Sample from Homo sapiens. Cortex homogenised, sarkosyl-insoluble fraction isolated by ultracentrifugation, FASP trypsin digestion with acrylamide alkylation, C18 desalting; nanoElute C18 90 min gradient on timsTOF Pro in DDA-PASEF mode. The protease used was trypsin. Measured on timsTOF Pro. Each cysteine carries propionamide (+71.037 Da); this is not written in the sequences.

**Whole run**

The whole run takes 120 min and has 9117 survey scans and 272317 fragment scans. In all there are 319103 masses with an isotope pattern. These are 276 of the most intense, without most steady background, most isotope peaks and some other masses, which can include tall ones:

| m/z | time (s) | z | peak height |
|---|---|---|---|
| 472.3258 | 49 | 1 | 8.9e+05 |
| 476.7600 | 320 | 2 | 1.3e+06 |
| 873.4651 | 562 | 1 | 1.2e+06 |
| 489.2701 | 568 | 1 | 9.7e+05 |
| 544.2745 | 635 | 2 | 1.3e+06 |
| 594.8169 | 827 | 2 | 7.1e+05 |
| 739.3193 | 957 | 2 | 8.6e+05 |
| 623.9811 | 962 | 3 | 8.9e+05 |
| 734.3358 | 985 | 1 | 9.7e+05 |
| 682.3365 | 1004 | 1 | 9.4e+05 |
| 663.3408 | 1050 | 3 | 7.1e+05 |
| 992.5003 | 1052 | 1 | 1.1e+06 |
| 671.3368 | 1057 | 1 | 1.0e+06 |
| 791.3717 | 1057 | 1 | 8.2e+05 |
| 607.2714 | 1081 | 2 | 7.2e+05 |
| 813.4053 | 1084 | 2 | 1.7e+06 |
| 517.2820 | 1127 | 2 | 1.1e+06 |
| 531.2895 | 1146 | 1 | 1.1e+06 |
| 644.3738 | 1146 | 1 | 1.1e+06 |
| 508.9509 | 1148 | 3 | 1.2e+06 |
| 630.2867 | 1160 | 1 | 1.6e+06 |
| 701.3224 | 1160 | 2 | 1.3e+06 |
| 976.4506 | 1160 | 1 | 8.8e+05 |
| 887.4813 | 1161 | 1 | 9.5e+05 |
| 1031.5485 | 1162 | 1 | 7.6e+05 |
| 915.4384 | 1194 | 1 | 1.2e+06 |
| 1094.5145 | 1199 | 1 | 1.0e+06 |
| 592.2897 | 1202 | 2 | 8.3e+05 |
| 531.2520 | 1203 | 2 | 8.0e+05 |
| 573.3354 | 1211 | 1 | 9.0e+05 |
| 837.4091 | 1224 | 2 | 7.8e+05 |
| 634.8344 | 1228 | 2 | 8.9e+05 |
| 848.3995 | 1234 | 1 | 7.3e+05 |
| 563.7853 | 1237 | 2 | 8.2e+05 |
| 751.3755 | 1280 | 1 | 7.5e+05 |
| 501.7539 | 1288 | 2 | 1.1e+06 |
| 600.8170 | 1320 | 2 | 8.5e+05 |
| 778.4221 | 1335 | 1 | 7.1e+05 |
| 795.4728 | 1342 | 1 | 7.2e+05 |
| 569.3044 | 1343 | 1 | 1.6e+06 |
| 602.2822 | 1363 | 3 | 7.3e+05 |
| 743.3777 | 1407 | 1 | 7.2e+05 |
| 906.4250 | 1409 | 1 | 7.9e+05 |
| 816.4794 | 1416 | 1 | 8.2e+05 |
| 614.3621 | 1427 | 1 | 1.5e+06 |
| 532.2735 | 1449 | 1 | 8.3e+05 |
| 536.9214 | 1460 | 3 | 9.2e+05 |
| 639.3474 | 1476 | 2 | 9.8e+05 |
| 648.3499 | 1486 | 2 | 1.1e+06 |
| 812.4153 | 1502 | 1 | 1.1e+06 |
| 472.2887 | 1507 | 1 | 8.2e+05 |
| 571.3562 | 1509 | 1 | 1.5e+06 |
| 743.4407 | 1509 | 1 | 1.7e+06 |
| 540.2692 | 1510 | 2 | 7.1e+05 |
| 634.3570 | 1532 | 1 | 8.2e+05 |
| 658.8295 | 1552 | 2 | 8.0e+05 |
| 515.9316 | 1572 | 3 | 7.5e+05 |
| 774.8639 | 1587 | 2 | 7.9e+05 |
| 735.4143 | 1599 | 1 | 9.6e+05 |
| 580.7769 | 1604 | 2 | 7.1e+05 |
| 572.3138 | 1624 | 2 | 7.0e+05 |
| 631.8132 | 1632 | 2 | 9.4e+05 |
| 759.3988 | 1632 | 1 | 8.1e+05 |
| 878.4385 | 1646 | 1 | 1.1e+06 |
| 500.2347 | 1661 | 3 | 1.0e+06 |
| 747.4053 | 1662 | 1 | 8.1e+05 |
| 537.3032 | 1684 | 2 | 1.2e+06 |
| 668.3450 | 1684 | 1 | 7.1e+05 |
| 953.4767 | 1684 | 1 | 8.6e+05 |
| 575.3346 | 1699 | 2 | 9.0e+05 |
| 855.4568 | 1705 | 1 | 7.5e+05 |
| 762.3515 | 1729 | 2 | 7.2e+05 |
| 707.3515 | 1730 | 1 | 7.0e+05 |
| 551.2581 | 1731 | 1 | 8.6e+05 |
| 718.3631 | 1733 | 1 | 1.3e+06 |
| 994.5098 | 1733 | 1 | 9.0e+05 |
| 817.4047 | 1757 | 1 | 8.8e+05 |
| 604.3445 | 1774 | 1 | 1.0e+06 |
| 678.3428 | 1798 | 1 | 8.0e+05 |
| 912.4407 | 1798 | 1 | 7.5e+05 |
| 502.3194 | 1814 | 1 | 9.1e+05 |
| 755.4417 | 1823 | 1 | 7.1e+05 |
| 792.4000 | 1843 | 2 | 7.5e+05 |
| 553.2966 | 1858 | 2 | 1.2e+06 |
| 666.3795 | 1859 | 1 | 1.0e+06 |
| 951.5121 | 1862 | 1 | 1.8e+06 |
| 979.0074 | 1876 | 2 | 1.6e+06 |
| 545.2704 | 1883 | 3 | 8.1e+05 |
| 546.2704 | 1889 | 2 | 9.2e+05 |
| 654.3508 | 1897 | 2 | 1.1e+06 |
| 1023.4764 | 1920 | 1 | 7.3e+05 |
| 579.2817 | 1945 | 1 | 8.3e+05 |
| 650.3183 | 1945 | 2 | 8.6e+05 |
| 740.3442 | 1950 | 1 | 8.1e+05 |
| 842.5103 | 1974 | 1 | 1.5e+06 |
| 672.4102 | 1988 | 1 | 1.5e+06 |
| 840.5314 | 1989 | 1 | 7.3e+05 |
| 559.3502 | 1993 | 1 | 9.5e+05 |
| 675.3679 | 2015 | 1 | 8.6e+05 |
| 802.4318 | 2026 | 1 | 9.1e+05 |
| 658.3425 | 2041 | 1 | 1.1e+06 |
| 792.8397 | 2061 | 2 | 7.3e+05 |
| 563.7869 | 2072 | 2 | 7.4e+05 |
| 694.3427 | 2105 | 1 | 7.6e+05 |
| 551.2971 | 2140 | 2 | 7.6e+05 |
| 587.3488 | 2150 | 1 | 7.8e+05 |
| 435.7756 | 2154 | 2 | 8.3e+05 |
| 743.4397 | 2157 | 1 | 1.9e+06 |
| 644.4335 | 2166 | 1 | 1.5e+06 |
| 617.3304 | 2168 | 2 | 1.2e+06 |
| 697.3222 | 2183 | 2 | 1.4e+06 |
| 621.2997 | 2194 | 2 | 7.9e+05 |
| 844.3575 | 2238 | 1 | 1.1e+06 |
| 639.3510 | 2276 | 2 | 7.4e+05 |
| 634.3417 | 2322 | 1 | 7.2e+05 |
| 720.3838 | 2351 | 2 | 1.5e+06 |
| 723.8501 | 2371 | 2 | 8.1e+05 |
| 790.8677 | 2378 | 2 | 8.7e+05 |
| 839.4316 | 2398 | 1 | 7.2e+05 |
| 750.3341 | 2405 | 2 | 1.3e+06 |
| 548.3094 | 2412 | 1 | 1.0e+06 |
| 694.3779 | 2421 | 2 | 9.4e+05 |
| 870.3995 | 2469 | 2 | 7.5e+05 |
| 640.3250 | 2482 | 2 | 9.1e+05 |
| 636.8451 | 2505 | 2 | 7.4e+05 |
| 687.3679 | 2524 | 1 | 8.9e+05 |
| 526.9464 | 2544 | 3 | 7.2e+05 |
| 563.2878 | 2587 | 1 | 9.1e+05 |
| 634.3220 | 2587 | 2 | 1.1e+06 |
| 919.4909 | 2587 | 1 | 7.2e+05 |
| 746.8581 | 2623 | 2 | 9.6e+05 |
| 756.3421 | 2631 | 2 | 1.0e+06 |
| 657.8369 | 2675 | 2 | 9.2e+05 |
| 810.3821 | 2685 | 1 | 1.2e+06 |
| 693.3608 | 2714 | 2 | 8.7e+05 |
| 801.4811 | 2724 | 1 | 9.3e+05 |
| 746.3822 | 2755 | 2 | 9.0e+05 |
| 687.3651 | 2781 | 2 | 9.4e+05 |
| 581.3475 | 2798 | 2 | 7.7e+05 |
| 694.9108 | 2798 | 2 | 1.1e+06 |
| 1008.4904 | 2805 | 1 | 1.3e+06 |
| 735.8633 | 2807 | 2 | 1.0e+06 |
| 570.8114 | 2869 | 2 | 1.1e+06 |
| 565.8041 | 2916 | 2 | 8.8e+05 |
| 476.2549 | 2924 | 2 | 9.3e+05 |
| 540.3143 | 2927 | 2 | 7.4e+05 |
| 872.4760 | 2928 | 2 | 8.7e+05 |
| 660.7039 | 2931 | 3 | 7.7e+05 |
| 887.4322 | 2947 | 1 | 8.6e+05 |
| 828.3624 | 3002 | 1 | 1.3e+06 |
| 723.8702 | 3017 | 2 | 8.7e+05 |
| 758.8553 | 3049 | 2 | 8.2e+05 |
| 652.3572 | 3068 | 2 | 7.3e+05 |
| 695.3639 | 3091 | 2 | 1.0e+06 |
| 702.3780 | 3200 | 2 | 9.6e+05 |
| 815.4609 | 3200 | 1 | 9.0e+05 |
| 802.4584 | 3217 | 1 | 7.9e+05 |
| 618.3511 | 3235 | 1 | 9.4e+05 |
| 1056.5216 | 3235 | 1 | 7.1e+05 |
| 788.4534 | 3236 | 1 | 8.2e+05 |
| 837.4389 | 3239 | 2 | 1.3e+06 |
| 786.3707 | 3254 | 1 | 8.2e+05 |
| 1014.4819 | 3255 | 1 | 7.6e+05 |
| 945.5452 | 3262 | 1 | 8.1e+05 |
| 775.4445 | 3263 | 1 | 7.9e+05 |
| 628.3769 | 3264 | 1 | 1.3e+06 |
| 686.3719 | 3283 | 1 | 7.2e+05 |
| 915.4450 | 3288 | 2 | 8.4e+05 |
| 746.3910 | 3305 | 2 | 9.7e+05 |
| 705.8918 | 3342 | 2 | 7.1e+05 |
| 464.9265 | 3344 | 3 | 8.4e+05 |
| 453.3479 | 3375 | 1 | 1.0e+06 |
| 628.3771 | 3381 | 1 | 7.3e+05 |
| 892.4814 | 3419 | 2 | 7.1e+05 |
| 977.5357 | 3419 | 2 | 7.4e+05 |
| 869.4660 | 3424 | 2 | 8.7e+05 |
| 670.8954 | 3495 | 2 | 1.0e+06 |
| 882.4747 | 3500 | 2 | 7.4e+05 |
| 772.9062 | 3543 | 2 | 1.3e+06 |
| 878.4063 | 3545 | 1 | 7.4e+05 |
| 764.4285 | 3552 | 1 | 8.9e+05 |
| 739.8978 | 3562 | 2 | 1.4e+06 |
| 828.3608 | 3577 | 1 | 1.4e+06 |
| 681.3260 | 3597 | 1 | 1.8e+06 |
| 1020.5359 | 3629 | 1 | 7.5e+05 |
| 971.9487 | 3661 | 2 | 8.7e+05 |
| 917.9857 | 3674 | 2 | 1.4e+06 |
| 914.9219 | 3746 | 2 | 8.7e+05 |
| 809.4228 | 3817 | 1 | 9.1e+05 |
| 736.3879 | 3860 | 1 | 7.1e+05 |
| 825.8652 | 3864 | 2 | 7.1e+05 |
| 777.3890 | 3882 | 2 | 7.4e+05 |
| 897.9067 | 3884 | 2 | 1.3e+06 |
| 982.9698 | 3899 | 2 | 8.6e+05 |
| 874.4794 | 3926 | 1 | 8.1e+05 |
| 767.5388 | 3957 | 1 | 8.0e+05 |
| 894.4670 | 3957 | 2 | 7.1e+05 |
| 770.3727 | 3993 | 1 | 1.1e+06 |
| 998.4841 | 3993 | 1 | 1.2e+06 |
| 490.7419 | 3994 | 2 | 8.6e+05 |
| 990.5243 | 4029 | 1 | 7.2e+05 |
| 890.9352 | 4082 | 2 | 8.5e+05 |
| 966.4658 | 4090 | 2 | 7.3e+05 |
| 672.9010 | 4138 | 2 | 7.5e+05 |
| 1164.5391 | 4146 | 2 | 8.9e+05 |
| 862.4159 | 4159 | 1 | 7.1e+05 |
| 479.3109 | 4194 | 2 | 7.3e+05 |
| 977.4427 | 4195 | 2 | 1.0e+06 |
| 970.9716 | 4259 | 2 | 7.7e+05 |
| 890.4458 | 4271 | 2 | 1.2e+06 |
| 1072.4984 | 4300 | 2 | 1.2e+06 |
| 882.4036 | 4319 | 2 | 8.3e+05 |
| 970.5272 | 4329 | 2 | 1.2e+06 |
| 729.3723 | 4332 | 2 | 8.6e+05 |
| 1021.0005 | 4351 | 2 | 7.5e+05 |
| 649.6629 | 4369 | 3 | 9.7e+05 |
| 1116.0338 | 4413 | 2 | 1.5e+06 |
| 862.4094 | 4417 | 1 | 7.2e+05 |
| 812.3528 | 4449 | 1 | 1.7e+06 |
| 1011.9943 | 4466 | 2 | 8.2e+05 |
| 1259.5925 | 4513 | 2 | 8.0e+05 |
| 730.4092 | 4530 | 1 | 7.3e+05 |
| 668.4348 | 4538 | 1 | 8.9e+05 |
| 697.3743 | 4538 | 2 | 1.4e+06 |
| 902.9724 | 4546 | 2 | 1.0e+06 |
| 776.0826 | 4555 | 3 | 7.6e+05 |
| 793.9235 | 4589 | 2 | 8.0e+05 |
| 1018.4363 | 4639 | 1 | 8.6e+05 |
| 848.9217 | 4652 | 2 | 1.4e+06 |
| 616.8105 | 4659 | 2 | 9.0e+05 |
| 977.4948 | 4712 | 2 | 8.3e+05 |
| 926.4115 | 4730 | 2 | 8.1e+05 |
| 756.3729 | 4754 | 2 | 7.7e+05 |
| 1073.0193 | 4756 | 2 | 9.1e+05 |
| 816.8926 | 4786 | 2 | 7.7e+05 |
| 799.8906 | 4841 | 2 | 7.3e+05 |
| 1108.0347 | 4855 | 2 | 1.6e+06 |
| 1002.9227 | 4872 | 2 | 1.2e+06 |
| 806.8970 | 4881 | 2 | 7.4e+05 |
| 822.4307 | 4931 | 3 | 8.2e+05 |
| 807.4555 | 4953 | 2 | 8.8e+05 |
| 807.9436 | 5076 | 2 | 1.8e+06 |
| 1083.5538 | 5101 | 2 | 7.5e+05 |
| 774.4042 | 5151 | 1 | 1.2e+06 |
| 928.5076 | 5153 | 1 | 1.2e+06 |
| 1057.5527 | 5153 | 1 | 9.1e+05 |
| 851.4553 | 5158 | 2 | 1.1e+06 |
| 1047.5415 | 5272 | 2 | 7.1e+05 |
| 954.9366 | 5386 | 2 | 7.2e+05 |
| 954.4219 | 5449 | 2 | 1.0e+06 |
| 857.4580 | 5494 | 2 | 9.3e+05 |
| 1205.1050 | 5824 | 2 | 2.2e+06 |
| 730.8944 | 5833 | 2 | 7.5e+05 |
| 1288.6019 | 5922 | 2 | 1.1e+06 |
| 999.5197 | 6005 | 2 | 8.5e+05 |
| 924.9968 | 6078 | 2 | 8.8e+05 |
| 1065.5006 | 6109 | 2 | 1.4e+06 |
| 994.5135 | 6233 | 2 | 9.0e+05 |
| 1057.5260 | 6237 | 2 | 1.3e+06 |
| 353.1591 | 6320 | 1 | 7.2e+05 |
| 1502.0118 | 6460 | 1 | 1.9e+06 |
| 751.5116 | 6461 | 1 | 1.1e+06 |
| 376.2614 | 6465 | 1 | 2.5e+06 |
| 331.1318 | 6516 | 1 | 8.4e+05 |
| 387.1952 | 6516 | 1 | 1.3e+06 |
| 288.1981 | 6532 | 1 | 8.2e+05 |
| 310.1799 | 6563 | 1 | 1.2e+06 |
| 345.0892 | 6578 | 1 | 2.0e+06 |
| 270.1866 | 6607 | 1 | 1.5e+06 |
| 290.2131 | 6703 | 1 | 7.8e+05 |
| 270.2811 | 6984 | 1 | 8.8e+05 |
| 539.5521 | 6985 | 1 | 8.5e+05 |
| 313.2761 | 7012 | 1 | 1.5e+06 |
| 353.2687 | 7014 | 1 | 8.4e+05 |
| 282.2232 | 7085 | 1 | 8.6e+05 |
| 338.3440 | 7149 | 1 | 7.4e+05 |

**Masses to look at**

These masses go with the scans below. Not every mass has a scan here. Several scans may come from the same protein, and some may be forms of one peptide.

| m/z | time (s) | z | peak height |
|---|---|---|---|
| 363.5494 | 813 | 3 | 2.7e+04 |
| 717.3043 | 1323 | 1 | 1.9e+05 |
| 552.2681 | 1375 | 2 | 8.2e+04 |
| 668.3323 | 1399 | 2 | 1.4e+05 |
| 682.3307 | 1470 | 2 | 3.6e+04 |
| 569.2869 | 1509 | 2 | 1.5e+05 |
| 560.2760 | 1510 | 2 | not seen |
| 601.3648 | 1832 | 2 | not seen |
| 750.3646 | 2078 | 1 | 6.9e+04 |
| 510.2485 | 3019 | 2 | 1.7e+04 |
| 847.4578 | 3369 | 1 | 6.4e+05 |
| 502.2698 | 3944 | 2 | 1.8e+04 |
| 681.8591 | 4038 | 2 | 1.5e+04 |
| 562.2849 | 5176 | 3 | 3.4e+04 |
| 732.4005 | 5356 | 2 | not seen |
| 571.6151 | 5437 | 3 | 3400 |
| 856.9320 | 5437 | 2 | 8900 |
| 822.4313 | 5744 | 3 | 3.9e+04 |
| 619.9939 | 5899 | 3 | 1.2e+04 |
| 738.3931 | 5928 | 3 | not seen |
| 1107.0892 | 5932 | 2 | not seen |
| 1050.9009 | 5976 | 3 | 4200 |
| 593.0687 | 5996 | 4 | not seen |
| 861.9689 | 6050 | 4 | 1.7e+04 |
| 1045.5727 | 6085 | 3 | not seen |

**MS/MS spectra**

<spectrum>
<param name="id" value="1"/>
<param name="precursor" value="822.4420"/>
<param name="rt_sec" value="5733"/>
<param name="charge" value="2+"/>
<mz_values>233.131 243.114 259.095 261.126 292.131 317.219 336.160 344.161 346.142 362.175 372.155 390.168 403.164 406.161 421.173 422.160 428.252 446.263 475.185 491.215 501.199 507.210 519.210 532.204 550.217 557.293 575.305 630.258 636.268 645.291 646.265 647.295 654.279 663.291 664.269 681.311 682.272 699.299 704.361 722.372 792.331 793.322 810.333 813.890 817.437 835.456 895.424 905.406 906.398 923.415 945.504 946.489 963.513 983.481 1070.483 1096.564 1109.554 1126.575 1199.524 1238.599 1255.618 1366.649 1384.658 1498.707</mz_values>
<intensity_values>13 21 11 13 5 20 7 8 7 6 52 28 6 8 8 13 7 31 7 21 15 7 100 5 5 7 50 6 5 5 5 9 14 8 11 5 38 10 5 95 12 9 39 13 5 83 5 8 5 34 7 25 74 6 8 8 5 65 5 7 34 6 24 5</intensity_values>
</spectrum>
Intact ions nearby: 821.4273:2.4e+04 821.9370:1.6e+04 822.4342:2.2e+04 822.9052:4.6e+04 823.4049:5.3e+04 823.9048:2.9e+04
What each peak is: 1096.564 = b10 | 336.160 = y3 | 983.481 = b9
Candidate: IDGVEQLNNILVIGM(ox)
Posterior probability: 35%
Other possibilities: anything else - 65%

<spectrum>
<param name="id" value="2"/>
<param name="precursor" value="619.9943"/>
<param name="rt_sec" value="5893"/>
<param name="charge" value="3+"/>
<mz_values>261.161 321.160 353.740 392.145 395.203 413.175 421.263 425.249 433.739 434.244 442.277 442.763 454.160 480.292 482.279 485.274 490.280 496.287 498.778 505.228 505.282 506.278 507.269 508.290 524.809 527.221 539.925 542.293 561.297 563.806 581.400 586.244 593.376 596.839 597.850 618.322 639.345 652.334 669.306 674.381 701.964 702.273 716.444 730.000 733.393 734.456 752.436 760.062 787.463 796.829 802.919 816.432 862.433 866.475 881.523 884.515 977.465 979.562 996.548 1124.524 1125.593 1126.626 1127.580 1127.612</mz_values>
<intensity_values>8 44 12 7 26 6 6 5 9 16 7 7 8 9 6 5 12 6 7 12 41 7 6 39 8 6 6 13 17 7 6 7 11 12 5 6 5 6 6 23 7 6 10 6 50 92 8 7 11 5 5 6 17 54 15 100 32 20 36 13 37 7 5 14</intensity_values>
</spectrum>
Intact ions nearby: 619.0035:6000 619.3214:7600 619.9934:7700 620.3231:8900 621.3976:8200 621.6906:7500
What each peak is: 734.456 = b7 | 733.393 = y6 | 321.160 = y2 | 505.282 = y4 | 508.290 = b5 | 1125.593 = b10 | 996.548 = b9 | 977.465 = y8 | 395.203 = b4 | 862.433 = y7 | 434.244 = y3 | 881.523 = b8 | 1124.524 = y9 | 490.280 = b5-H2O | 505.228 = internal IFDE | 716.444 = b7-H2O | 480.292 = a5 | 261.161 = internal IF | 392.145 = internal FDE | 498.778 = b9 2+
Candidate: SGLHIIIFDEIDAICK
Posterior probability: 99%

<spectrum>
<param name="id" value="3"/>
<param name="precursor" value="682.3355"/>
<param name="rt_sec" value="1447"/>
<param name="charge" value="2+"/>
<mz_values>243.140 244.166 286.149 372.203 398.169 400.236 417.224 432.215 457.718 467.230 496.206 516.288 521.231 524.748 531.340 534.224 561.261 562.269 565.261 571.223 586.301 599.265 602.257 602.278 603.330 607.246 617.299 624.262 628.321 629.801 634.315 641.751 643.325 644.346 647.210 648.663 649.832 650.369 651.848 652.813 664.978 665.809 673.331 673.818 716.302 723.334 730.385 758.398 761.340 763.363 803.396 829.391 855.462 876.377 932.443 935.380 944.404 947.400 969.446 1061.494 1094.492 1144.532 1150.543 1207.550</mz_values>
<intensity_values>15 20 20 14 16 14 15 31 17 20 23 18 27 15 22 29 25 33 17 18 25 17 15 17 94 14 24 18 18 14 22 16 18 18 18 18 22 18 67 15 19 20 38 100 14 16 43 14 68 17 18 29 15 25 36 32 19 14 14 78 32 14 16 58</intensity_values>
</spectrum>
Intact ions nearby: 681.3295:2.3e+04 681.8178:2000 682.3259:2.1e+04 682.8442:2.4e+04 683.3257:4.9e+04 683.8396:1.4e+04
What each peak is: 673.818 = p-NH3 2+ | 1061.494 = b9 | 761.340 = y6 | 1207.550 = y10 | 673.331 = p-H2O 2+ | 932.443 = b8 | 1094.492 = y9 | 432.215 = y3 | 561.261 = y4 | 876.377 = y7 | 286.149 = y2-NH3 | 803.396 = b7 | 457.718 = b8-H2O 2+ | 947.400 = y8
Candidate: (fo)-KLFADAEEEQR
Posterior probability: 80%
Other possibilities: K(fo)LFADAEEEQR - 5%
Too few site-determining ions to place the modification firmly.

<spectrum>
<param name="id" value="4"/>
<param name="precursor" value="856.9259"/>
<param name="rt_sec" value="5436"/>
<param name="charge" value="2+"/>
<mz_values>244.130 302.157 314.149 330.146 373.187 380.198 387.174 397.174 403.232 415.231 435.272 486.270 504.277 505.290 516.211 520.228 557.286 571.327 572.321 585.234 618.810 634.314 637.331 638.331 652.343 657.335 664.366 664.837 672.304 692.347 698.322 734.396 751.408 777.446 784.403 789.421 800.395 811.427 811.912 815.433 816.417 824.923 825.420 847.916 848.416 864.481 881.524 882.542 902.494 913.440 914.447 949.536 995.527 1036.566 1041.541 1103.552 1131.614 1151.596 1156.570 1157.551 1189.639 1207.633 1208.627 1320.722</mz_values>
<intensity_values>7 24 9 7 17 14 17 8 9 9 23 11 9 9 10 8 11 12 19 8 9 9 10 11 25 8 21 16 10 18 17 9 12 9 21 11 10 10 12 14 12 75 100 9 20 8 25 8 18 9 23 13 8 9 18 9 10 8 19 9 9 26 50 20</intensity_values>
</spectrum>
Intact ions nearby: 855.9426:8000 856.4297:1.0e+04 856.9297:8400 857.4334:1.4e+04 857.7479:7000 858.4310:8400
What each peak is: 302.157 = a3 | 435.272 = y3 | 784.403 = y6 | 848.416 = p-NH3 2+ | 1156.570 = y9 | 1041.541 = y8 | 692.347 = y12 2+ | 387.174 = b4 | 557.286 = b6 | 637.331 = y5 | 672.304 = b7 | 800.395 = b8 | 913.440 = y7 | 847.916 = p-H2O 2+ | 330.146 = b3
Candidate: (fo)-MGIGGLDKEFSDIFR
Posterior probability: 75%
Other possibilities: anything else - 25%

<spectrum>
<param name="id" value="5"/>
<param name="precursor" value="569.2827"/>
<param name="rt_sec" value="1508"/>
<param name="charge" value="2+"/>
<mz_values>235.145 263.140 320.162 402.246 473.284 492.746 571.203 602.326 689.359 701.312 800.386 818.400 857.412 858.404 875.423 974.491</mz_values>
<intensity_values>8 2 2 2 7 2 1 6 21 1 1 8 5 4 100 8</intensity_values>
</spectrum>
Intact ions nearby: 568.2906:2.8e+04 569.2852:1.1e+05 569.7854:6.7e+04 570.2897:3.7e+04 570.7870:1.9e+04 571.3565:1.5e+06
What each peak is: 875.423 = y8 | 689.359 = y6 | 974.491 = y9 | 818.400 = y7 | 235.145 = a2 | 473.284 = y4 | 602.326 = y5 | 857.412 = y8-H2O | 858.404 = y8-NH3 | 263.140 = b2 | 402.246 = y3 | 320.162 = b3 | 800.386 = y7-H2O
Candidate: YVGESEANIR
Posterior probability: 99%

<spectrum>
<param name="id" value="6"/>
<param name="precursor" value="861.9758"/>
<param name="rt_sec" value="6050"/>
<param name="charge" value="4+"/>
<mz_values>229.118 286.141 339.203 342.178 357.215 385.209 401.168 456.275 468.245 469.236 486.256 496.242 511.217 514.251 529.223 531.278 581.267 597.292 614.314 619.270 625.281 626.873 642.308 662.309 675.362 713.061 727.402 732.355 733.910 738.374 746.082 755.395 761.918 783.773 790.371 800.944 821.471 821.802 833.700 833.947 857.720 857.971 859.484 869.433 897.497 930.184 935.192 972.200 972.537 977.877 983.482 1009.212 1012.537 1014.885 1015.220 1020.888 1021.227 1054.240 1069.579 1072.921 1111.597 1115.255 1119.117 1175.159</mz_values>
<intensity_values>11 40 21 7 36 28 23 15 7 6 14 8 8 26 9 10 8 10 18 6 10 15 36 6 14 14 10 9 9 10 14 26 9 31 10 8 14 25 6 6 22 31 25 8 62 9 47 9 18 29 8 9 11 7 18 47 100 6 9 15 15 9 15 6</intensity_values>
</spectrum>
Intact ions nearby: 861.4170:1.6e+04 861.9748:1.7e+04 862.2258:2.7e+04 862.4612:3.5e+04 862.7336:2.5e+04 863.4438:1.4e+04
What each peak is: 1021.227 = y27 3+ 13C | 897.497 = y24 3+ | 1020.888 = y27 3+ | 935.192 = y25 3+ | 286.141 = b3 | 357.215 = a4 | 642.308 = b6 | 857.971 = p-NH3 4+ 13C | 783.773 = y21 3+ | 977.877 = y26 3+ | 385.209 = b4 | 514.251 = b5 | 755.395 = b7 | 859.484 = y23 3+ | 821.802 = y22 3+ 13C | 401.168 = internal DGVE | 857.720 = p-NH3 4+ | 614.314 = a6 | 456.275 = y8 2+ | 626.873 = y11 2+ | 1072.921 = y29 3+ | 821.471 = y22 3+ | 746.082 = y20 3+ | 675.362 = y18 3+ | 713.061 = y19 3+ | 486.256 = a5 | 1012.537 = y18 2+ | 229.118 = b2 | 738.374 = b7-NH3 | 625.281 = b6-NH3 | 727.402 = a7 | 869.433 = b8 | 983.482 = b9 | 496.242 = b5-H2O | 342.178 = internal LNN | 833.947 = y30 4+ 13C | 1175.159 = y21 2+ | 833.700 = y30 4+
Candidate: IDGVEQLNNILVIGMTNRPDLIDEALLRPGR
Posterior probability: 90%

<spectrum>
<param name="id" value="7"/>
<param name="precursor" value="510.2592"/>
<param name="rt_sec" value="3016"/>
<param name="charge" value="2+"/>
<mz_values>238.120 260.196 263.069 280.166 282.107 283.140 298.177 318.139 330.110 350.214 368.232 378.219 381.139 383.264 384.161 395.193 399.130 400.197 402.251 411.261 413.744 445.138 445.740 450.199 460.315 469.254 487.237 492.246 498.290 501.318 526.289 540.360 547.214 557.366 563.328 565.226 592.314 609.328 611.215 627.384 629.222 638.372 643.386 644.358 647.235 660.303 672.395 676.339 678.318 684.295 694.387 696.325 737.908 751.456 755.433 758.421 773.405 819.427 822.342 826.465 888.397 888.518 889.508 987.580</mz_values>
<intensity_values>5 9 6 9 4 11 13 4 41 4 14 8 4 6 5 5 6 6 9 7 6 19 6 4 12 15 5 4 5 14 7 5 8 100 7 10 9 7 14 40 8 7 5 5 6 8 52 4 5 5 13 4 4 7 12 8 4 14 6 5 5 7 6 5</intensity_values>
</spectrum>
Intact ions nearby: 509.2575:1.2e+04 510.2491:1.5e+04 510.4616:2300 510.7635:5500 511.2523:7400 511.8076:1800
What each peak is: 557.366 = y5 | 672.395 = y6 | 330.110 = b3-H2O | 445.138 = b4-H2O | 819.427 = y7 | 298.177 = internal PSI | 755.433 = y7-CH4SO | 460.315 = y4 | 280.166 = internal PSI-H2O | 260.196 = y2 | 629.222 = b6-H2O | 411.261 = internal PSIL | 647.235 = b6 | 445.740 = y8 2+ | 826.465 = y8-CH4SO | 696.325 = b7-CH4SO
Candidate: EAM(ox)DPSILK
Posterior probability: 99%

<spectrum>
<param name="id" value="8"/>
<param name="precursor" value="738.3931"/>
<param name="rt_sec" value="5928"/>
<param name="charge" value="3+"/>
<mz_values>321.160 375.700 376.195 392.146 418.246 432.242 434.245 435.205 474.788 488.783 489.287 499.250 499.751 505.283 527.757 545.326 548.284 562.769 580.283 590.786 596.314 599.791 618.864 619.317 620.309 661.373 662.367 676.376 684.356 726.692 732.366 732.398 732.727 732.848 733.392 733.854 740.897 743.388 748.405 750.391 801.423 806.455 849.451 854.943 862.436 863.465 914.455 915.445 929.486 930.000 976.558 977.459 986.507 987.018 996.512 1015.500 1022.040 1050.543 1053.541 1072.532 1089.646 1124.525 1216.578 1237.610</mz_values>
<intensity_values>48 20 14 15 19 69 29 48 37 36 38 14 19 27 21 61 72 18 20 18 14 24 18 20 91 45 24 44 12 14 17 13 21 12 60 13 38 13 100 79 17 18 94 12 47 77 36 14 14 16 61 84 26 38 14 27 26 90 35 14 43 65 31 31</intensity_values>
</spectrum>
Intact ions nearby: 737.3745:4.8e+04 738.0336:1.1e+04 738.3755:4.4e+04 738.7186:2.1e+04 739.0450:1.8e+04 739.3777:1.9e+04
Relative to scan 2, this peptide measures about 355.20 Da heavier. The peaks in common include scan 2's y2, y3, y4, y6, y7, y8 and y9. Shifted by that mass, divided by the ion's charge: that scan's b4 to 750.391 (b8 here), b7 to 1089.646 (b11 here), b9 2+ to 676.376 (b13 2+ here).
What each peak is: 620.309 = y5 | 1050.543 = y19 2+ | 977.459 = y8 | 750.391 = b8 | 863.465 = b9 | 432.242 = b9 2+ | 1124.525 = y9 | 976.558 = b10 | 545.326 = b11 2+ | 733.392 = y6 | 321.160 = y2 | 862.436 = y7 | 676.376 = b13 2+ | 1089.646 = b11 | 489.287 = b10 2+ 13C | 740.897 = b14 2+ | 488.783 = b10 2+ | 1237.610 = y10 | 434.245 = y3 | 505.283 = y4 | 986.507 = y17 2+ | 1022.040 = y18 2+ | 732.727 = p-NH3 3+ | 619.317 = y10 2+ | 375.700 = b8 2+ | 562.769 = y9 2+ | 618.864 = b12 2+ | 392.146 = internal FDE | 929.486 = y16 2+ | 596.314 = b7-NH3 | 732.398 = y12 2+ | 854.943 = b16 2+
Candidate: LGANSGLHIIIFDEIDAICK
Posterior probability: 99%

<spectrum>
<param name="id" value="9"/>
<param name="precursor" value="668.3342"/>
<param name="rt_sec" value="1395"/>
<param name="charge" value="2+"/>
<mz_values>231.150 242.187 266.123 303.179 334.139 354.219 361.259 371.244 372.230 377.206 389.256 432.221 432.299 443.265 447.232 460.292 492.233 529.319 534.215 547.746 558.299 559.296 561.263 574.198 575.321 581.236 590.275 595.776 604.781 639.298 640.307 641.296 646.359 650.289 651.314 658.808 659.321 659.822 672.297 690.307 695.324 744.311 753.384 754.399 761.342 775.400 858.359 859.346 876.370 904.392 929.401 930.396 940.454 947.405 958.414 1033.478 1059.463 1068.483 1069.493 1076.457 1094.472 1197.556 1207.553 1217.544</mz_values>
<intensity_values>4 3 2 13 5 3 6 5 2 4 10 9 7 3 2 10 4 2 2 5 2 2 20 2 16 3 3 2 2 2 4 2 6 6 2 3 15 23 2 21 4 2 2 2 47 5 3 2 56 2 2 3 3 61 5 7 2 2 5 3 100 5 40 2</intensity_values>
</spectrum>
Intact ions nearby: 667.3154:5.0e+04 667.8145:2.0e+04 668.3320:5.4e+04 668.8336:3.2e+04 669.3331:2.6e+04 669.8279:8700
What each peak is: 1094.472 = y9 | 947.405 = y8 | 876.370 = y7 | 761.342 = y6 | 1207.553 = y10 | 659.822 = p-NH3 2+ | 690.307 = y5 | 561.263 = y4 | 575.321 = b5 | 659.321 = p-H2O 2+ | 303.179 = y2 | 389.256 = b3 | 460.292 = b4 | 432.221 = y3 | 432.299 = a4 | 1033.478 = b9 | 361.259 = a3 | 646.359 = b6 | 371.244 = b3-H2O | 547.746 = y9 2+ | 775.400 = b7 | 334.139 = internal FAD | 858.359 = y7-H2O | 1076.457 = y9-H2O | 242.187 = b2 | 443.265 = b4-NH3 | 859.346 = y7-NH3 | 372.230 = b3-NH3 | 558.299 = b5-NH3 | 744.311 = y6-NH3 | 929.401 = y8-H2O | 672.297 = y5-H2O | 595.776 = y10-NH3 2+
Candidate: KLFADAEEEQR
Posterior probability: 99%

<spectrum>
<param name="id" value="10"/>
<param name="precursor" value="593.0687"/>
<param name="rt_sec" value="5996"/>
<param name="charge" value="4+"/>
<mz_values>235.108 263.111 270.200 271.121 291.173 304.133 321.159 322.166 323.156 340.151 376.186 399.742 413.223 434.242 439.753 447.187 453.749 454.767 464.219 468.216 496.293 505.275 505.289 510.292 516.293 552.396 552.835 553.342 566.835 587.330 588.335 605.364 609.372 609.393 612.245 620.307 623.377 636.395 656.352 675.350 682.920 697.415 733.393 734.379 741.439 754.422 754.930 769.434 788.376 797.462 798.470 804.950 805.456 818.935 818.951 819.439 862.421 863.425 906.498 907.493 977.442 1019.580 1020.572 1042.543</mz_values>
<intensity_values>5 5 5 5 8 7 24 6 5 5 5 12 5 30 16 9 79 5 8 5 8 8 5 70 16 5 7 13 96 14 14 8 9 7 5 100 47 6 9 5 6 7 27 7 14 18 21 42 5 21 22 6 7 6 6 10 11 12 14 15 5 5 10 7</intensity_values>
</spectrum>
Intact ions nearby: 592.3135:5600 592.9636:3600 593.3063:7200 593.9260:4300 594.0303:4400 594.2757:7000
Relative to scan 8, the neutral mass is about 156.09 Da heavier. Shared peaks include that scan's y2, y3, y4, y5, y6, y7 and y8. Moved by the same mass, divided by the ion's charge: that scan's b8 to 906.498 (b9 here), b8 2+ to 453.749 (b9 2+ here), b9 2+ to 510.292 (b10 2+ here), b10 2+ to 566.835 (b11 2+ here), b11 2+ to 623.377 (b12 2+ here).
What each peak is: 620.307 = y5 | 566.835 = b11 2+ | 453.749 = b9 2+ | 510.292 = b10 2+ | 623.377 = b12 2+ | 769.434 = b8 | 434.242 = y3 | 733.393 = y6 | 321.159 = y2 | 754.930 = b14 2+ 13C | 754.422 = b14 2+ | 906.498 = b9 | 741.439 = a8 | 863.425 = y7 13C | 862.421 = y7 | 656.352 = b7 | 505.275 = y4 | 304.133 = y2-NH3 | 818.951 = b15 2+ | 977.442 = y8 | 376.186 = internal IFD | 1019.580 = b10
Candidate: RLGANSGLHIIIFDEIDAICK
Posterior probability: 99%

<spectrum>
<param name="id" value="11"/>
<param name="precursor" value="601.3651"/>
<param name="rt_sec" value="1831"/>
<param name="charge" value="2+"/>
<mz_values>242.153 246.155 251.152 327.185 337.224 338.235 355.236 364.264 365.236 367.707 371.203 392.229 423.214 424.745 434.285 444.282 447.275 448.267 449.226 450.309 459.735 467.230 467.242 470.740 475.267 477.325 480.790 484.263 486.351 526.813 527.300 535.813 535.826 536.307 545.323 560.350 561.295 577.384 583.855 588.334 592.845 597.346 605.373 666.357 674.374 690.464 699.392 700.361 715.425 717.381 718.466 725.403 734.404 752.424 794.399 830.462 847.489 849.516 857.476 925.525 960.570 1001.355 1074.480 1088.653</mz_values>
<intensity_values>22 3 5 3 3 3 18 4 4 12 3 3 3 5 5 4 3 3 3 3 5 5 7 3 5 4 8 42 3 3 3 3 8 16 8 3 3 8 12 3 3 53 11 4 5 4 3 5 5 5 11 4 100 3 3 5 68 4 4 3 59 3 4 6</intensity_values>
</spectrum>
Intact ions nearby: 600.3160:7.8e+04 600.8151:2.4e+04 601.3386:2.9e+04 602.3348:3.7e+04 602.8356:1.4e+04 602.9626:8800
What each peak is: 734.404 = y6 | 847.489 = y7 | 960.570 = y8 | 597.346 = y5 | 484.263 = y4 | 242.153 = b2 | 355.236 = b3 | 536.307 = y9-NH3 2+ | 367.707 = y6 2+ | 605.373 = b5 | 718.466 = b6 | 480.790 = y8 2+ | 577.384 = a5 | 1088.653 = y9 | 717.381 = y6-NH3 | 467.230 = y4-NH3 | 251.152 = internal LH | 830.462 = y7-NH3 | 690.464 = a6 | 450.309 = b4-H2O | 246.155 = y2 | 535.813 = y9-H2O 2+ | 592.845 = p-NH3 2+ | 337.224 = b3-H2O
Candidate: LQILHIHTAR
Posterior probability: 99%

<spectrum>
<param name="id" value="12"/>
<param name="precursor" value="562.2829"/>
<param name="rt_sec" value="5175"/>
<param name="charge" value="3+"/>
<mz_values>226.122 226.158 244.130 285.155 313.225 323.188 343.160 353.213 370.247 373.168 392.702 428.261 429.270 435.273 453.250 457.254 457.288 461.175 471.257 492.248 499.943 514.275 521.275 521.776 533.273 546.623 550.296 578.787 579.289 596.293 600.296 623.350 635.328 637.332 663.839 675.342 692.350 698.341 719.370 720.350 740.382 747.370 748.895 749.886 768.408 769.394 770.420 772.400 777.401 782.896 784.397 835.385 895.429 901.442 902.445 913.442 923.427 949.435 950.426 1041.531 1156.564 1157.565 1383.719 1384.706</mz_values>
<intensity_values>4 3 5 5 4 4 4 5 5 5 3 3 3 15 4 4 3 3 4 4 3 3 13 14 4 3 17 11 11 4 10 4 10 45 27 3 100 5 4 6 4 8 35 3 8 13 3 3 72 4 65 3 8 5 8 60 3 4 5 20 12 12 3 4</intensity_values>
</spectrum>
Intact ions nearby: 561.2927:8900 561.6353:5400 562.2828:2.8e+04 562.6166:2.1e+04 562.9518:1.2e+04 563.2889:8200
What each peak is: 692.350 = y12 2+ | 777.401 = y14 2+ | 784.397 = y6 | 913.442 = y7 | 637.332 = y5 | 748.895 = y13 2+ | 663.839 = y11 2+ | 1041.531 = y8 | 550.296 = y4 | 435.273 = y3 | 521.776 = y8 2+ 13C | 521.275 = y8 2+ | 1157.565 = y9 13C | 1156.564 = y9 | 579.289 = y9 2+ 13C | 578.787 = y9 2+ | 635.328 = y10 2+ | 895.429 = y7-H2O | 901.442 = b9 | 285.155 = internal GIGG | 244.130 = internal DK | 740.382 = y13-NH3 2+ | 343.160 = internal GGLD | 492.248 = internal KEFS | 533.273 = y4-NH3 | 772.400 = b8 | 392.702 = y6 2+
Candidate: MGIGGLDKEFSDIFR
Posterior probability: 99%

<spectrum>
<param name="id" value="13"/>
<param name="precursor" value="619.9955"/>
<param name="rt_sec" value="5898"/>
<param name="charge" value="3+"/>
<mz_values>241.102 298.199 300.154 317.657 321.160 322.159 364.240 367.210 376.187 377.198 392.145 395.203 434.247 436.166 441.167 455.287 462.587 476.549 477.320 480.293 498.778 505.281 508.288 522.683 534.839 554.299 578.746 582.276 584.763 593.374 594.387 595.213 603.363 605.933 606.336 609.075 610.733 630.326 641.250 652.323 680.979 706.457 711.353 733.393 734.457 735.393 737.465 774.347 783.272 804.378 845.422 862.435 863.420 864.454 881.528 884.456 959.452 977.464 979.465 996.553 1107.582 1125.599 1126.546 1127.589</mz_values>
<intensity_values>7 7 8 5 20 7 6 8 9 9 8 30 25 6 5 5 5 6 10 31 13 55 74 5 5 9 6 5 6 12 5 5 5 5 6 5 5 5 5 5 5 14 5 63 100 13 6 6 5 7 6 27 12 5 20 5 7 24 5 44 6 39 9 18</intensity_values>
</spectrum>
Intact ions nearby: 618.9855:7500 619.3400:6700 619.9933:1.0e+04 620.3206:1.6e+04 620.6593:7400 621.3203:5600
Same precursor as scan 2 and at about the same time. Recurring here: scan 2's b9 2+, b10, y2, y3, y4, y6, y7 and y8.
What each peak is: 734.457 = b7 | 508.288 = b5 | 733.393 = y6 | 505.281 = y4 | 996.553 = b9 | 1125.599 = b10 | 480.293 = a5 | 395.203 = b4 | 862.435 = y7 | 434.247 = y3 | 977.464 = y8 | 321.160 = y2 | 881.528 = b8 | 498.778 = b9 2+ | 477.320 = internal LHII | 554.299 = b10-H2O 2+ | 376.187 = internal IFD | 377.198 = b4-H2O | 392.145 = internal FDE | 300.154 = internal IDA | 367.210 = a4 | 959.452 = y8-H2O | 1107.582 = b10-H2O | 603.363 = b6-H2O
Candidate: SGLHIIIFDEIDAICK
Posterior probability: 99%

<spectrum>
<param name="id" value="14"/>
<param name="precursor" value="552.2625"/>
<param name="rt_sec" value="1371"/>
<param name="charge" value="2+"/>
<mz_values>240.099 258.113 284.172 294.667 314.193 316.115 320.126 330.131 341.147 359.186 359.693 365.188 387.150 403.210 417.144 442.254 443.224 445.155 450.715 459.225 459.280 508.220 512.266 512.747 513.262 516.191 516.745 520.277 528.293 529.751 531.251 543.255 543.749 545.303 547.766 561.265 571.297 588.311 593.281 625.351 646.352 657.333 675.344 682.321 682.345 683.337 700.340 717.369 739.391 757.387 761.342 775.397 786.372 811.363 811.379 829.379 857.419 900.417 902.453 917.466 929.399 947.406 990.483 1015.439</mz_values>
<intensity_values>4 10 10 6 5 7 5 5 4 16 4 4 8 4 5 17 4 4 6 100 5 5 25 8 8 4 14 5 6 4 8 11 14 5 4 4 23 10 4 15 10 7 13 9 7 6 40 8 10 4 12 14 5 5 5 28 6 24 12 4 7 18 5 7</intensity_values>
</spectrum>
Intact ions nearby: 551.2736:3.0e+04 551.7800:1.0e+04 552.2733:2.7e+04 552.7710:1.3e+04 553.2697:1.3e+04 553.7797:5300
What each peak is: 459.225 = y7 2+ | 700.340 = y5-NH3 | 829.379 = y6-NH3 | 900.417 = y7-NH3 | 571.297 = y4-NH3 | 442.254 = y3-NH3 | 359.186 = y5 2+ | 543.749 = p-NH3 2+ | 516.745 = y8 2+ | 543.255 = p-H2O 2+ | 588.311 = y4 | 258.113 = b3 | 387.150 = b4 | 717.369 = y5 | 316.115 = internal DAE | 929.399 = b8 | 1015.439 = y8-NH3 | 450.715 = y7-NH3 2+ | 294.667 = y4 2+ | 459.280 = y3 | 314.193 = y2-NH3 | 508.220 = y8-NH3 2+ | 330.131 = internal AEE | 516.191 = b5 | 445.155 = internal DAEE | 240.099 = b3-H2O
Candidate: ADAEEEQRR
Posterior probability: 99%

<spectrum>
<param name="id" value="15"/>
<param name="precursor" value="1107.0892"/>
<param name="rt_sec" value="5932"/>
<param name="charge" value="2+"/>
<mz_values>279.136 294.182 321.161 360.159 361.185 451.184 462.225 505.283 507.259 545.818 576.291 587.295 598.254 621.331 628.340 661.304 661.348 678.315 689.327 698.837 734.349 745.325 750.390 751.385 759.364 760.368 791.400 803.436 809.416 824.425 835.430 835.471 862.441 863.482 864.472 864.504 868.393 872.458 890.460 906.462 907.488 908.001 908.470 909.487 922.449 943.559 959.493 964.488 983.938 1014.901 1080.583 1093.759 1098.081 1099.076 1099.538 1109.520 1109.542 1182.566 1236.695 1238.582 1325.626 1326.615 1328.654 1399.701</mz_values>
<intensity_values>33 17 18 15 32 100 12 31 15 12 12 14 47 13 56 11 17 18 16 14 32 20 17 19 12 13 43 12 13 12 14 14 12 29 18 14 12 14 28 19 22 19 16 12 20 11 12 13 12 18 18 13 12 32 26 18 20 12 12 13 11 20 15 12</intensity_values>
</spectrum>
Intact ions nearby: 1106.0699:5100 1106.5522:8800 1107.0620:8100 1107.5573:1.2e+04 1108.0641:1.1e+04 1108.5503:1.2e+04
Same neutral mass as scan 8, in a different charge state and at about the same time. Shared peaks include scan 8's b8, b9, y2, y4 and y7.
What each peak is: 505.283 = y4 | 863.482 = b9 | 890.460 = b17 2+ | 321.161 = y2 | 750.390 = b8 | 862.441 = y7 | 1236.695 = b12 | 1098.081 = p-H2O 2+
Candidate: LGANSGLHIIIFDEIDAICK
Posterior probability: 90%

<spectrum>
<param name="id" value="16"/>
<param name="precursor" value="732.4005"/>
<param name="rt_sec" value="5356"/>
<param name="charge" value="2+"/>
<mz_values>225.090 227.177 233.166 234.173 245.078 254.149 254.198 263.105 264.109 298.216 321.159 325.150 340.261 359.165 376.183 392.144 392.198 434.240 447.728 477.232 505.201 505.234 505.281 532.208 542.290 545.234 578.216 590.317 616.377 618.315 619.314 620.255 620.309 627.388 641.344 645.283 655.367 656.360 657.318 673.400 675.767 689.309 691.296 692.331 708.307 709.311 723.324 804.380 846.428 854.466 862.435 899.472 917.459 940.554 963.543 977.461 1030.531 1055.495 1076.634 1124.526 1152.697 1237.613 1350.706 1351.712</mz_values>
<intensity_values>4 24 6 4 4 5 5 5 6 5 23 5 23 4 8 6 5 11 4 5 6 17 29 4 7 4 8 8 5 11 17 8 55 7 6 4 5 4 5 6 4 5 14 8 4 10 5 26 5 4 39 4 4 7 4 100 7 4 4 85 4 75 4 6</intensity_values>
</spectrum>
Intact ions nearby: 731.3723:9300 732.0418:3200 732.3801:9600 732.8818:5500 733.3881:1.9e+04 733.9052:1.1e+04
Against scan 2, this peptide measures about 394.17 Da lighter. The peaks in common include that scan's y2, y3, y4, y7, y8 and y9.
What each peak is: 977.461 = y8 | 1124.526 = y9 | 1237.613 = y10 | 620.309 = y5 | 862.435 = y7 | 505.281 = y4 | 227.177 = b2 | 340.261 = b3 | 321.159 = y2 | 619.314 = y10 2+ | 505.234 = internal IFDE | 434.240 = y3 | 1030.531 = b9 | 1351.712 = y11 13C | 392.144 = internal FDE | 263.105 = internal FD | 1350.706 = y11 | 245.078 = internal DE
Candidate: IIIFDEIDAICK
Posterior probability: 99%

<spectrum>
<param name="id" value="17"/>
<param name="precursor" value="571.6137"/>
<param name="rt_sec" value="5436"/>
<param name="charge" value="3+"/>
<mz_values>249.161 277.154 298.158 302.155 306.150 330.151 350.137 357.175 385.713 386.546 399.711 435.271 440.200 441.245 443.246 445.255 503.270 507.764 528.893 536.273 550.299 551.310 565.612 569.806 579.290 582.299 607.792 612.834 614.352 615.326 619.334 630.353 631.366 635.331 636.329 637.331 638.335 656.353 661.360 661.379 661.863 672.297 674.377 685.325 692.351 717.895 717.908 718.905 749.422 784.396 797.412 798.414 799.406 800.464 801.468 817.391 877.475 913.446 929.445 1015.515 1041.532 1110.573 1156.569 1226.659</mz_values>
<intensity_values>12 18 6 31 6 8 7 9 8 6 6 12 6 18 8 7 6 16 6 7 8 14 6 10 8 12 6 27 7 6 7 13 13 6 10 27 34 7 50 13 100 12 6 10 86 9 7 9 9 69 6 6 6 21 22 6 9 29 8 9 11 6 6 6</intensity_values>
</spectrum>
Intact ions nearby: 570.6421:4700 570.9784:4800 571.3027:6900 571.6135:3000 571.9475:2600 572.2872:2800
Relative to scan 12, this peptide measures about 27.99 Da heavier. Recurring here: that scan's y4, y5, y6, y7, y8, y9, y10 2+ and y12 2+. Shifted by that mass: scan 12's b9 to 929.445.
What each peak is: 692.351 = y12 2+ | 784.396 = y6 | 302.155 = a3 | 913.446 = y7 | 637.331 = y5 | 435.271 = y3 | 672.297 = b7 | 1041.532 = y8 | 550.299 = y4 | 330.151 = b3 | 929.445 = b9 | 350.137 = internal FSD | 635.331 = y10 2+ | 1156.569 = y9 | 565.612 = p-H2O 3+
Candidate: (fo)-MGIGGLDKEFSDIFR
Posterior probability: 80%
Other possibilities: anything else - 20%

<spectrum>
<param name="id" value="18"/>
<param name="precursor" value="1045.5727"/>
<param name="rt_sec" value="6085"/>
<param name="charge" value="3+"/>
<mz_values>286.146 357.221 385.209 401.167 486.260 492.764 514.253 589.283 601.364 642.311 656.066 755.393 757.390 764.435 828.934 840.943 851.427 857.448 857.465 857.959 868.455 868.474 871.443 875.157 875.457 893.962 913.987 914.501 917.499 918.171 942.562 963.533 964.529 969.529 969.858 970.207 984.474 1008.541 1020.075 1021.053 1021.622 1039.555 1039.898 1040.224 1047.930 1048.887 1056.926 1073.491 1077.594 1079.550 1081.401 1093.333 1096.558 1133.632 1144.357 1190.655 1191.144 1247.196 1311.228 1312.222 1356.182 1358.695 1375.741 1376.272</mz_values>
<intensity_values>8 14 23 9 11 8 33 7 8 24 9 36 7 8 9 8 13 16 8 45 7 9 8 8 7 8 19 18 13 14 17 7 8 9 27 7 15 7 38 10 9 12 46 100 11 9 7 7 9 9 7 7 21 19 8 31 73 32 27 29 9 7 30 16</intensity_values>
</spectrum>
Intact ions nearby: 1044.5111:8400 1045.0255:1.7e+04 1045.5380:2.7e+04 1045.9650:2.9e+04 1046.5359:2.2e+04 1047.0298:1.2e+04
Compared with scan 6, the neutral mass is about 310.18 Da lighter. Recurring here: that scan's b4, b5, b6 and b7. Shifted by that mass, divided by the ion's charge: scan 6's y18 2+ to 857.448 (y15 2+ here), y21 2+ to 1020.075 (y18 2+ here), y29 3+ to 969.529 (y26 3+ here).
What each peak is: 1040.224 = p-NH3 3+ 13C | 1039.898 = p-NH3 3+ | 1020.075 = y18 2+ | 755.393 = b7 | 514.253 = b5 | 1247.196 = y22 2+ | 1190.655 = y21 2+ | 1375.741 = y24 2+ | 1311.228 = y23 2+ | 969.858 = y26 3+ 13C | 642.311 = b6 | 385.209 = b4 | 1096.558 = b10 | 913.987 = y16 2+ | 1133.632 = y20 2+ | 942.562 = y8 | 857.448 = y15 2+ | 851.427 = b8-H2O | 1039.555 = b19 2+ | 401.167 = internal DGVE | 828.934 = y14 2+ | 969.529 = y26 3+ | 1079.550 = b10-NH3 | 601.364 = y5 | 1358.695 = b25-H2O 2+ | 963.533 = y17 2+
Candidate: IDGVEQLNNILVIGMTNRPDLIDEALLR
Posterior probability: 90%

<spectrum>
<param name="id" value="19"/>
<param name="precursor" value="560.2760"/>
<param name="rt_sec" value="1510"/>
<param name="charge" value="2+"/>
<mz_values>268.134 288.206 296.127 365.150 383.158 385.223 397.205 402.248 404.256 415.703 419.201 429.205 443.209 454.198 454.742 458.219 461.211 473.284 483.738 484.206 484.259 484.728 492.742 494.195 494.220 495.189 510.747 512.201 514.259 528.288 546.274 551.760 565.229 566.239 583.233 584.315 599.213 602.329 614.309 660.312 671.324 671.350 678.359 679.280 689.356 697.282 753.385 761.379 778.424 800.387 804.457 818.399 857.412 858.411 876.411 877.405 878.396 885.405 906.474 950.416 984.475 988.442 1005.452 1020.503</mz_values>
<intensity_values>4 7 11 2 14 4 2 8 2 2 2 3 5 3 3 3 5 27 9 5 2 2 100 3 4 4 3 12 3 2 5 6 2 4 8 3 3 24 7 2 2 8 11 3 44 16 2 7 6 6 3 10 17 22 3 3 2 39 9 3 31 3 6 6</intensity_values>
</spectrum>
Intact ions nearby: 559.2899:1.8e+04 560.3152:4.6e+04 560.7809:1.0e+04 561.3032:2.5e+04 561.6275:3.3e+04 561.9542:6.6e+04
Against scan 5, the neutral mass is about 18.01 Da lighter. Recurring here: that scan's y3, y4, y5 and y6. Moved by the same mass: that scan's y7 to 800.387, y8 to 857.412.
What each peak is: 689.356 = y6 | 473.284 = y4 | 602.329 = y5 | 857.412 = y8 | 402.248 = y3 | 671.350 = y6-H2O | 288.206 = y2 | 551.760 = p-NH3 2+ | 800.387 = y7 | 385.223 = y3-NH3 | 584.315 = y5-H2O | 429.205 = y8 2+
Candidate: YVGE(-h2o)SEANIR
Posterior probability: 75%
Other possibilities: anything else - 25%

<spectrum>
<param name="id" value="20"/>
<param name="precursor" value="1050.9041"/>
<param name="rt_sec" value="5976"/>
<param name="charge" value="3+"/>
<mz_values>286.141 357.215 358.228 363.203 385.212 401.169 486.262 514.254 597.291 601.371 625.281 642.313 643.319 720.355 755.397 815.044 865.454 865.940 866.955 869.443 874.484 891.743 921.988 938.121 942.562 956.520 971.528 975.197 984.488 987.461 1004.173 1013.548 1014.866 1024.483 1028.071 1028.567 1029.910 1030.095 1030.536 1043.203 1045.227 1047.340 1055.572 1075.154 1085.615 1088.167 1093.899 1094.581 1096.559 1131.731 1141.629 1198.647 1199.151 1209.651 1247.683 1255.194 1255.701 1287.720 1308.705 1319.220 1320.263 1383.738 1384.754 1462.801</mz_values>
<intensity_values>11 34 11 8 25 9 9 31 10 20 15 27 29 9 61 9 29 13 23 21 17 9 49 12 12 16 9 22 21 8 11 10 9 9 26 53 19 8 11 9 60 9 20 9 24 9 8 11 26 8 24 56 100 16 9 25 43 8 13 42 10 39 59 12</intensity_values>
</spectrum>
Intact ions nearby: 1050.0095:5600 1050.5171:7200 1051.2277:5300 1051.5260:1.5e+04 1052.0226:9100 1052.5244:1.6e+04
Compared with scan 18, the neutral mass is about 15.99 Da heavier. Shared peaks include that scan's b4, b5, b6, b7, b10, y5 and y8. Shifted by that mass, divided by the ion's charge: scan 18's y15 2+ to 865.454, y16 2+ to 921.988, y17 2+ to 971.528, y18 2+ to 1028.071, y20 2+ to 1141.629.
What each peak is: 1199.151 = y21 2+ 13C | 755.397 = b7 | 1045.227 = p-NH3 3+ | 1198.647 = y21 2+ | 1028.567 = y18 2+ 13C | 921.988 = y16 2+ | 1255.701 = y22 2+ 13C | 1319.220 = y23 2+ | 1383.738 = y24 2+ | 357.215 = a4 | 514.254 = b5 | 865.454 = y15 2+ | 642.313 = b6 | 1028.071 = y18 2+ | 1096.559 = b10 | 385.212 = b4 | 1255.194 = y22 2+ | 1141.629 = y20 2+ | 869.443 = b8 | 601.371 = y5 | 1209.651 = b11 | 625.281 = b6-NH3 | 1308.705 = b12 | 942.562 = y8 | 286.141 = b3 | 401.169 = internal DGVE | 971.528 = y17 2+
Candidate: IDGVEQLNNILVIGM(ox)TNRPDLIDEALLR
Posterior probability: 80%
Other possibilities: IDGVEQLNNILVIGMTNRP(ox)DLIDEALLR - 5%
Too few site-determining ions to place the modification firmly.

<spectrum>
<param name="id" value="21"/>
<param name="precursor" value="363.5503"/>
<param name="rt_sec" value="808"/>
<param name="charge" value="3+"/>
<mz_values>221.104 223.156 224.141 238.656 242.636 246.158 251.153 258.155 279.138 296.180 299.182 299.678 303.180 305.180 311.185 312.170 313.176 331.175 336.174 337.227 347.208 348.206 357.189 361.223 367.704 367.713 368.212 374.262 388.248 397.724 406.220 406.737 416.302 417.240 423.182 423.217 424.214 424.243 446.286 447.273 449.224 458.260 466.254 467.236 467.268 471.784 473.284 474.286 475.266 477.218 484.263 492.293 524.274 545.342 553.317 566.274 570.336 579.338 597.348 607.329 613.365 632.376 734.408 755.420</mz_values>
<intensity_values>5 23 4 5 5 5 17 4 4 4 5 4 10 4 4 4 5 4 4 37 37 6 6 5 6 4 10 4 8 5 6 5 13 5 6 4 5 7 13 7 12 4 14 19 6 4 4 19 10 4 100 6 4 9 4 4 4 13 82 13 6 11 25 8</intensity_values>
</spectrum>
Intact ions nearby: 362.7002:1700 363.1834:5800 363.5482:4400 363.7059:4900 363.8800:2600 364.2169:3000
Against scan 11, the neutral mass is about 113.09 Da lighter. The peaks in common include scan 11's y2, y4, y5, y6 and y6 2+. Moved by the same mass, divided by the ion's charge: scan 11's b5 to 492.293 (b4 here), y8 2+ to 424.243 (y7 2+ here).
What each peak is: 484.263 = y4 | 597.348 = y5 | 347.208 = y3 | 337.227 = b3-H2O | 734.408 = y6 | 223.156 = internal LH-CO | 474.286 = b4-H2O | 467.236 = y4-NH3 | 251.153 = internal LH | 466.254 = y4-H2O | 579.338 = y5-H2O | 475.266 = b4-NH3 | 424.243 = y7 2+ | 367.704 = y6 2+ | 492.293 = b4 | 246.158 = y2 | 242.636 = y4 2+ | 299.182 = y5 2+ | 224.141 = b2-H2O | 471.784 = y8-H2O 2+
Candidate: QILHIHTAR
Posterior probability: 99%

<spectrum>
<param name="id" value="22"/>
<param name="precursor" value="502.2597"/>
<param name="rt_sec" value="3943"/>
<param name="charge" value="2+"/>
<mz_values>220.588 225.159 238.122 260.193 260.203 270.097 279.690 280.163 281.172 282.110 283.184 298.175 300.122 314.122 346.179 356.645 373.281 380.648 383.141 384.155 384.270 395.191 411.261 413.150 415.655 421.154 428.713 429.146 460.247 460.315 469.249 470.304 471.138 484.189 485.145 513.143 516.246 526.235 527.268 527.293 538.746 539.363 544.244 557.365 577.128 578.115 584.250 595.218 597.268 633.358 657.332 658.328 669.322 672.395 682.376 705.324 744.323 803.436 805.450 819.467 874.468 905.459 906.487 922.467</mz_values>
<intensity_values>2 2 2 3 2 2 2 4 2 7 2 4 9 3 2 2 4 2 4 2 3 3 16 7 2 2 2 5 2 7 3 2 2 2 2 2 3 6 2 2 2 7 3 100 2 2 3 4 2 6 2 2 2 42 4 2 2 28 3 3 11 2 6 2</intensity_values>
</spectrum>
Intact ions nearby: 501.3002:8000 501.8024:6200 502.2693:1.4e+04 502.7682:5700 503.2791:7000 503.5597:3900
Against scan 7, the neutral mass is about 16.00 Da lighter. Shared peaks include scan 7's y2, y4, y5 and y6. Moved by the same mass: that scan's y7 to 803.436.
What each peak is: 557.365 = y5 | 672.395 = y6 | 803.436 = y7 | 411.261 = internal PSIL | 874.468 = y8 | 460.315 = y4 | 539.363 = y5-H2O | 429.146 = b4-H2O | 373.281 = y3 | 298.175 = internal PSI | 280.163 = internal PSI-H2O | 260.193 = y2 | 314.122 = b3-H2O | 744.323 = b7
Candidate: EAMDPSILK
Posterior probability: 99%

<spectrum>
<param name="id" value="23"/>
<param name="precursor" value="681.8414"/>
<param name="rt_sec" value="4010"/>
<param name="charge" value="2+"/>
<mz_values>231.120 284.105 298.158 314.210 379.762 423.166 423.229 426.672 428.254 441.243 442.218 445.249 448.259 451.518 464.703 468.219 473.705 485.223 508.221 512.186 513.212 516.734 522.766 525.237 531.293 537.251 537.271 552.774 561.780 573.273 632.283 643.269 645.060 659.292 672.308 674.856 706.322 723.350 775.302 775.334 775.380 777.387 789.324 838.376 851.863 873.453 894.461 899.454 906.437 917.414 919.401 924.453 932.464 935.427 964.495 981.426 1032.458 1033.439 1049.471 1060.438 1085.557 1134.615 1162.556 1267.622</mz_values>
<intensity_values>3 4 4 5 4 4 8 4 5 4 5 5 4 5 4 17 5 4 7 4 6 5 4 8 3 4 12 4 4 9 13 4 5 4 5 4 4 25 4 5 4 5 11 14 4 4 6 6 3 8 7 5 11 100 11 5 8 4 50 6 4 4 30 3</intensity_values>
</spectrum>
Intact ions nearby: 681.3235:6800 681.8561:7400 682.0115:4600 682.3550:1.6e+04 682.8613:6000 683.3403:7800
What each peak is: 935.427 = y7 | 1049.471 = y8 | 1162.556 = y9 | 723.350 = y5 | 468.219 = y7 2+ | 838.376 = y6 | 537.271 = y4 | 789.324 = internal PDWNFE | 573.273 = y9-NH3 2+ | 917.414 = y7-H2O | 1032.458 = y8-NH3 | 423.229 = y3 | 525.237 = y8 2+ | 513.212 = internal NPDW | 428.254 = b4 | 314.210 = b3 | 516.734 = y8-NH3 2+ | 706.322 = y5-NH3
Candidate: SIINPDWNFEK
Posterior probability: 99%

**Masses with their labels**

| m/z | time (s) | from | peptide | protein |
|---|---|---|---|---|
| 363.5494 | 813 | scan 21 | QILHIHTAR | NSF |
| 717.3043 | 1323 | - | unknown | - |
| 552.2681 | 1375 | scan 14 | ADAEEEQRR | NSF |
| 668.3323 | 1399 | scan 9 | KLFADAEEEQR | NSF |
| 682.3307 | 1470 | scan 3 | (fo)-KLFADAEEEQR (site uncertain) | NSF |
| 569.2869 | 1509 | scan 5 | YVGESEANIR | NSF |
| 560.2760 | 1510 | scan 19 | YVGE(-h2o)SEANIR (uncertain) | NSF, if the peptide is right |
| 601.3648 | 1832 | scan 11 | LQILHIHTAR | NSF |
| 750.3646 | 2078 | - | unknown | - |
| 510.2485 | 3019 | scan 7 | EAM(ox)DPSILK | NSF |
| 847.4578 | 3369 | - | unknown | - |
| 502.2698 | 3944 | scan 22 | EAMDPSILK | NSF |
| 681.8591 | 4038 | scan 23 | SIINPDWNFEK | NSF |
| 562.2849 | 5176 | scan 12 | MGIGGLDKEFSDIFR | NSF |
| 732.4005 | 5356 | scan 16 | IIIFDEIDAICK | NSF |
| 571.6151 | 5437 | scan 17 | (fo)-MGIGGLDKEFSDIFR (uncertain) | NSF, if the peptide is right |
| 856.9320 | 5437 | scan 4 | (fo)-MGIGGLDKEFSDIFR (uncertain) | NSF, if the peptide is right |
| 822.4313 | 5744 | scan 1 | IDGVEQLNNILVIGM(ox) (only a guess) | NSF, if the peptide is right |
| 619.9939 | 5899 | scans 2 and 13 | SGLHIIIFDEIDAICK | NSF |
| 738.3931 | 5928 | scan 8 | LGANSGLHIIIFDEIDAICK | NSF |
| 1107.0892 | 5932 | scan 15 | LGANSGLHIIIFDEIDAICK | NSF |
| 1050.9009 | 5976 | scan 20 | IDGVEQLNNILVIGM(ox)TNRPDLIDEALLR (site uncertain) | NSF |
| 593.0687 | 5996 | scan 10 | RLGANSGLHIIIFDEIDAICK | NSF |
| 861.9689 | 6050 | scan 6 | IDGVEQLNNILVIGMTNRPDLIDEALLRPGR | NSF |
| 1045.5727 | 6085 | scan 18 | IDGVEQLNNILVIGMTNRPDLIDEALLR | NSF |

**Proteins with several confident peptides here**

- Scans 2, 3, 5, 6, 7, 8, 9, 10, 11, 12, 13, 14, 15, 16, 18, 20, 21, 22 and 23: 14 peptides of Vesicle-fusing ATPase (NSF, P46459). These scans cover residues 153-161, 207-232, 294-335, 358-388 and 404-413 of its 744 residues. Scans 1, 4, 17 and 19 may belong here too.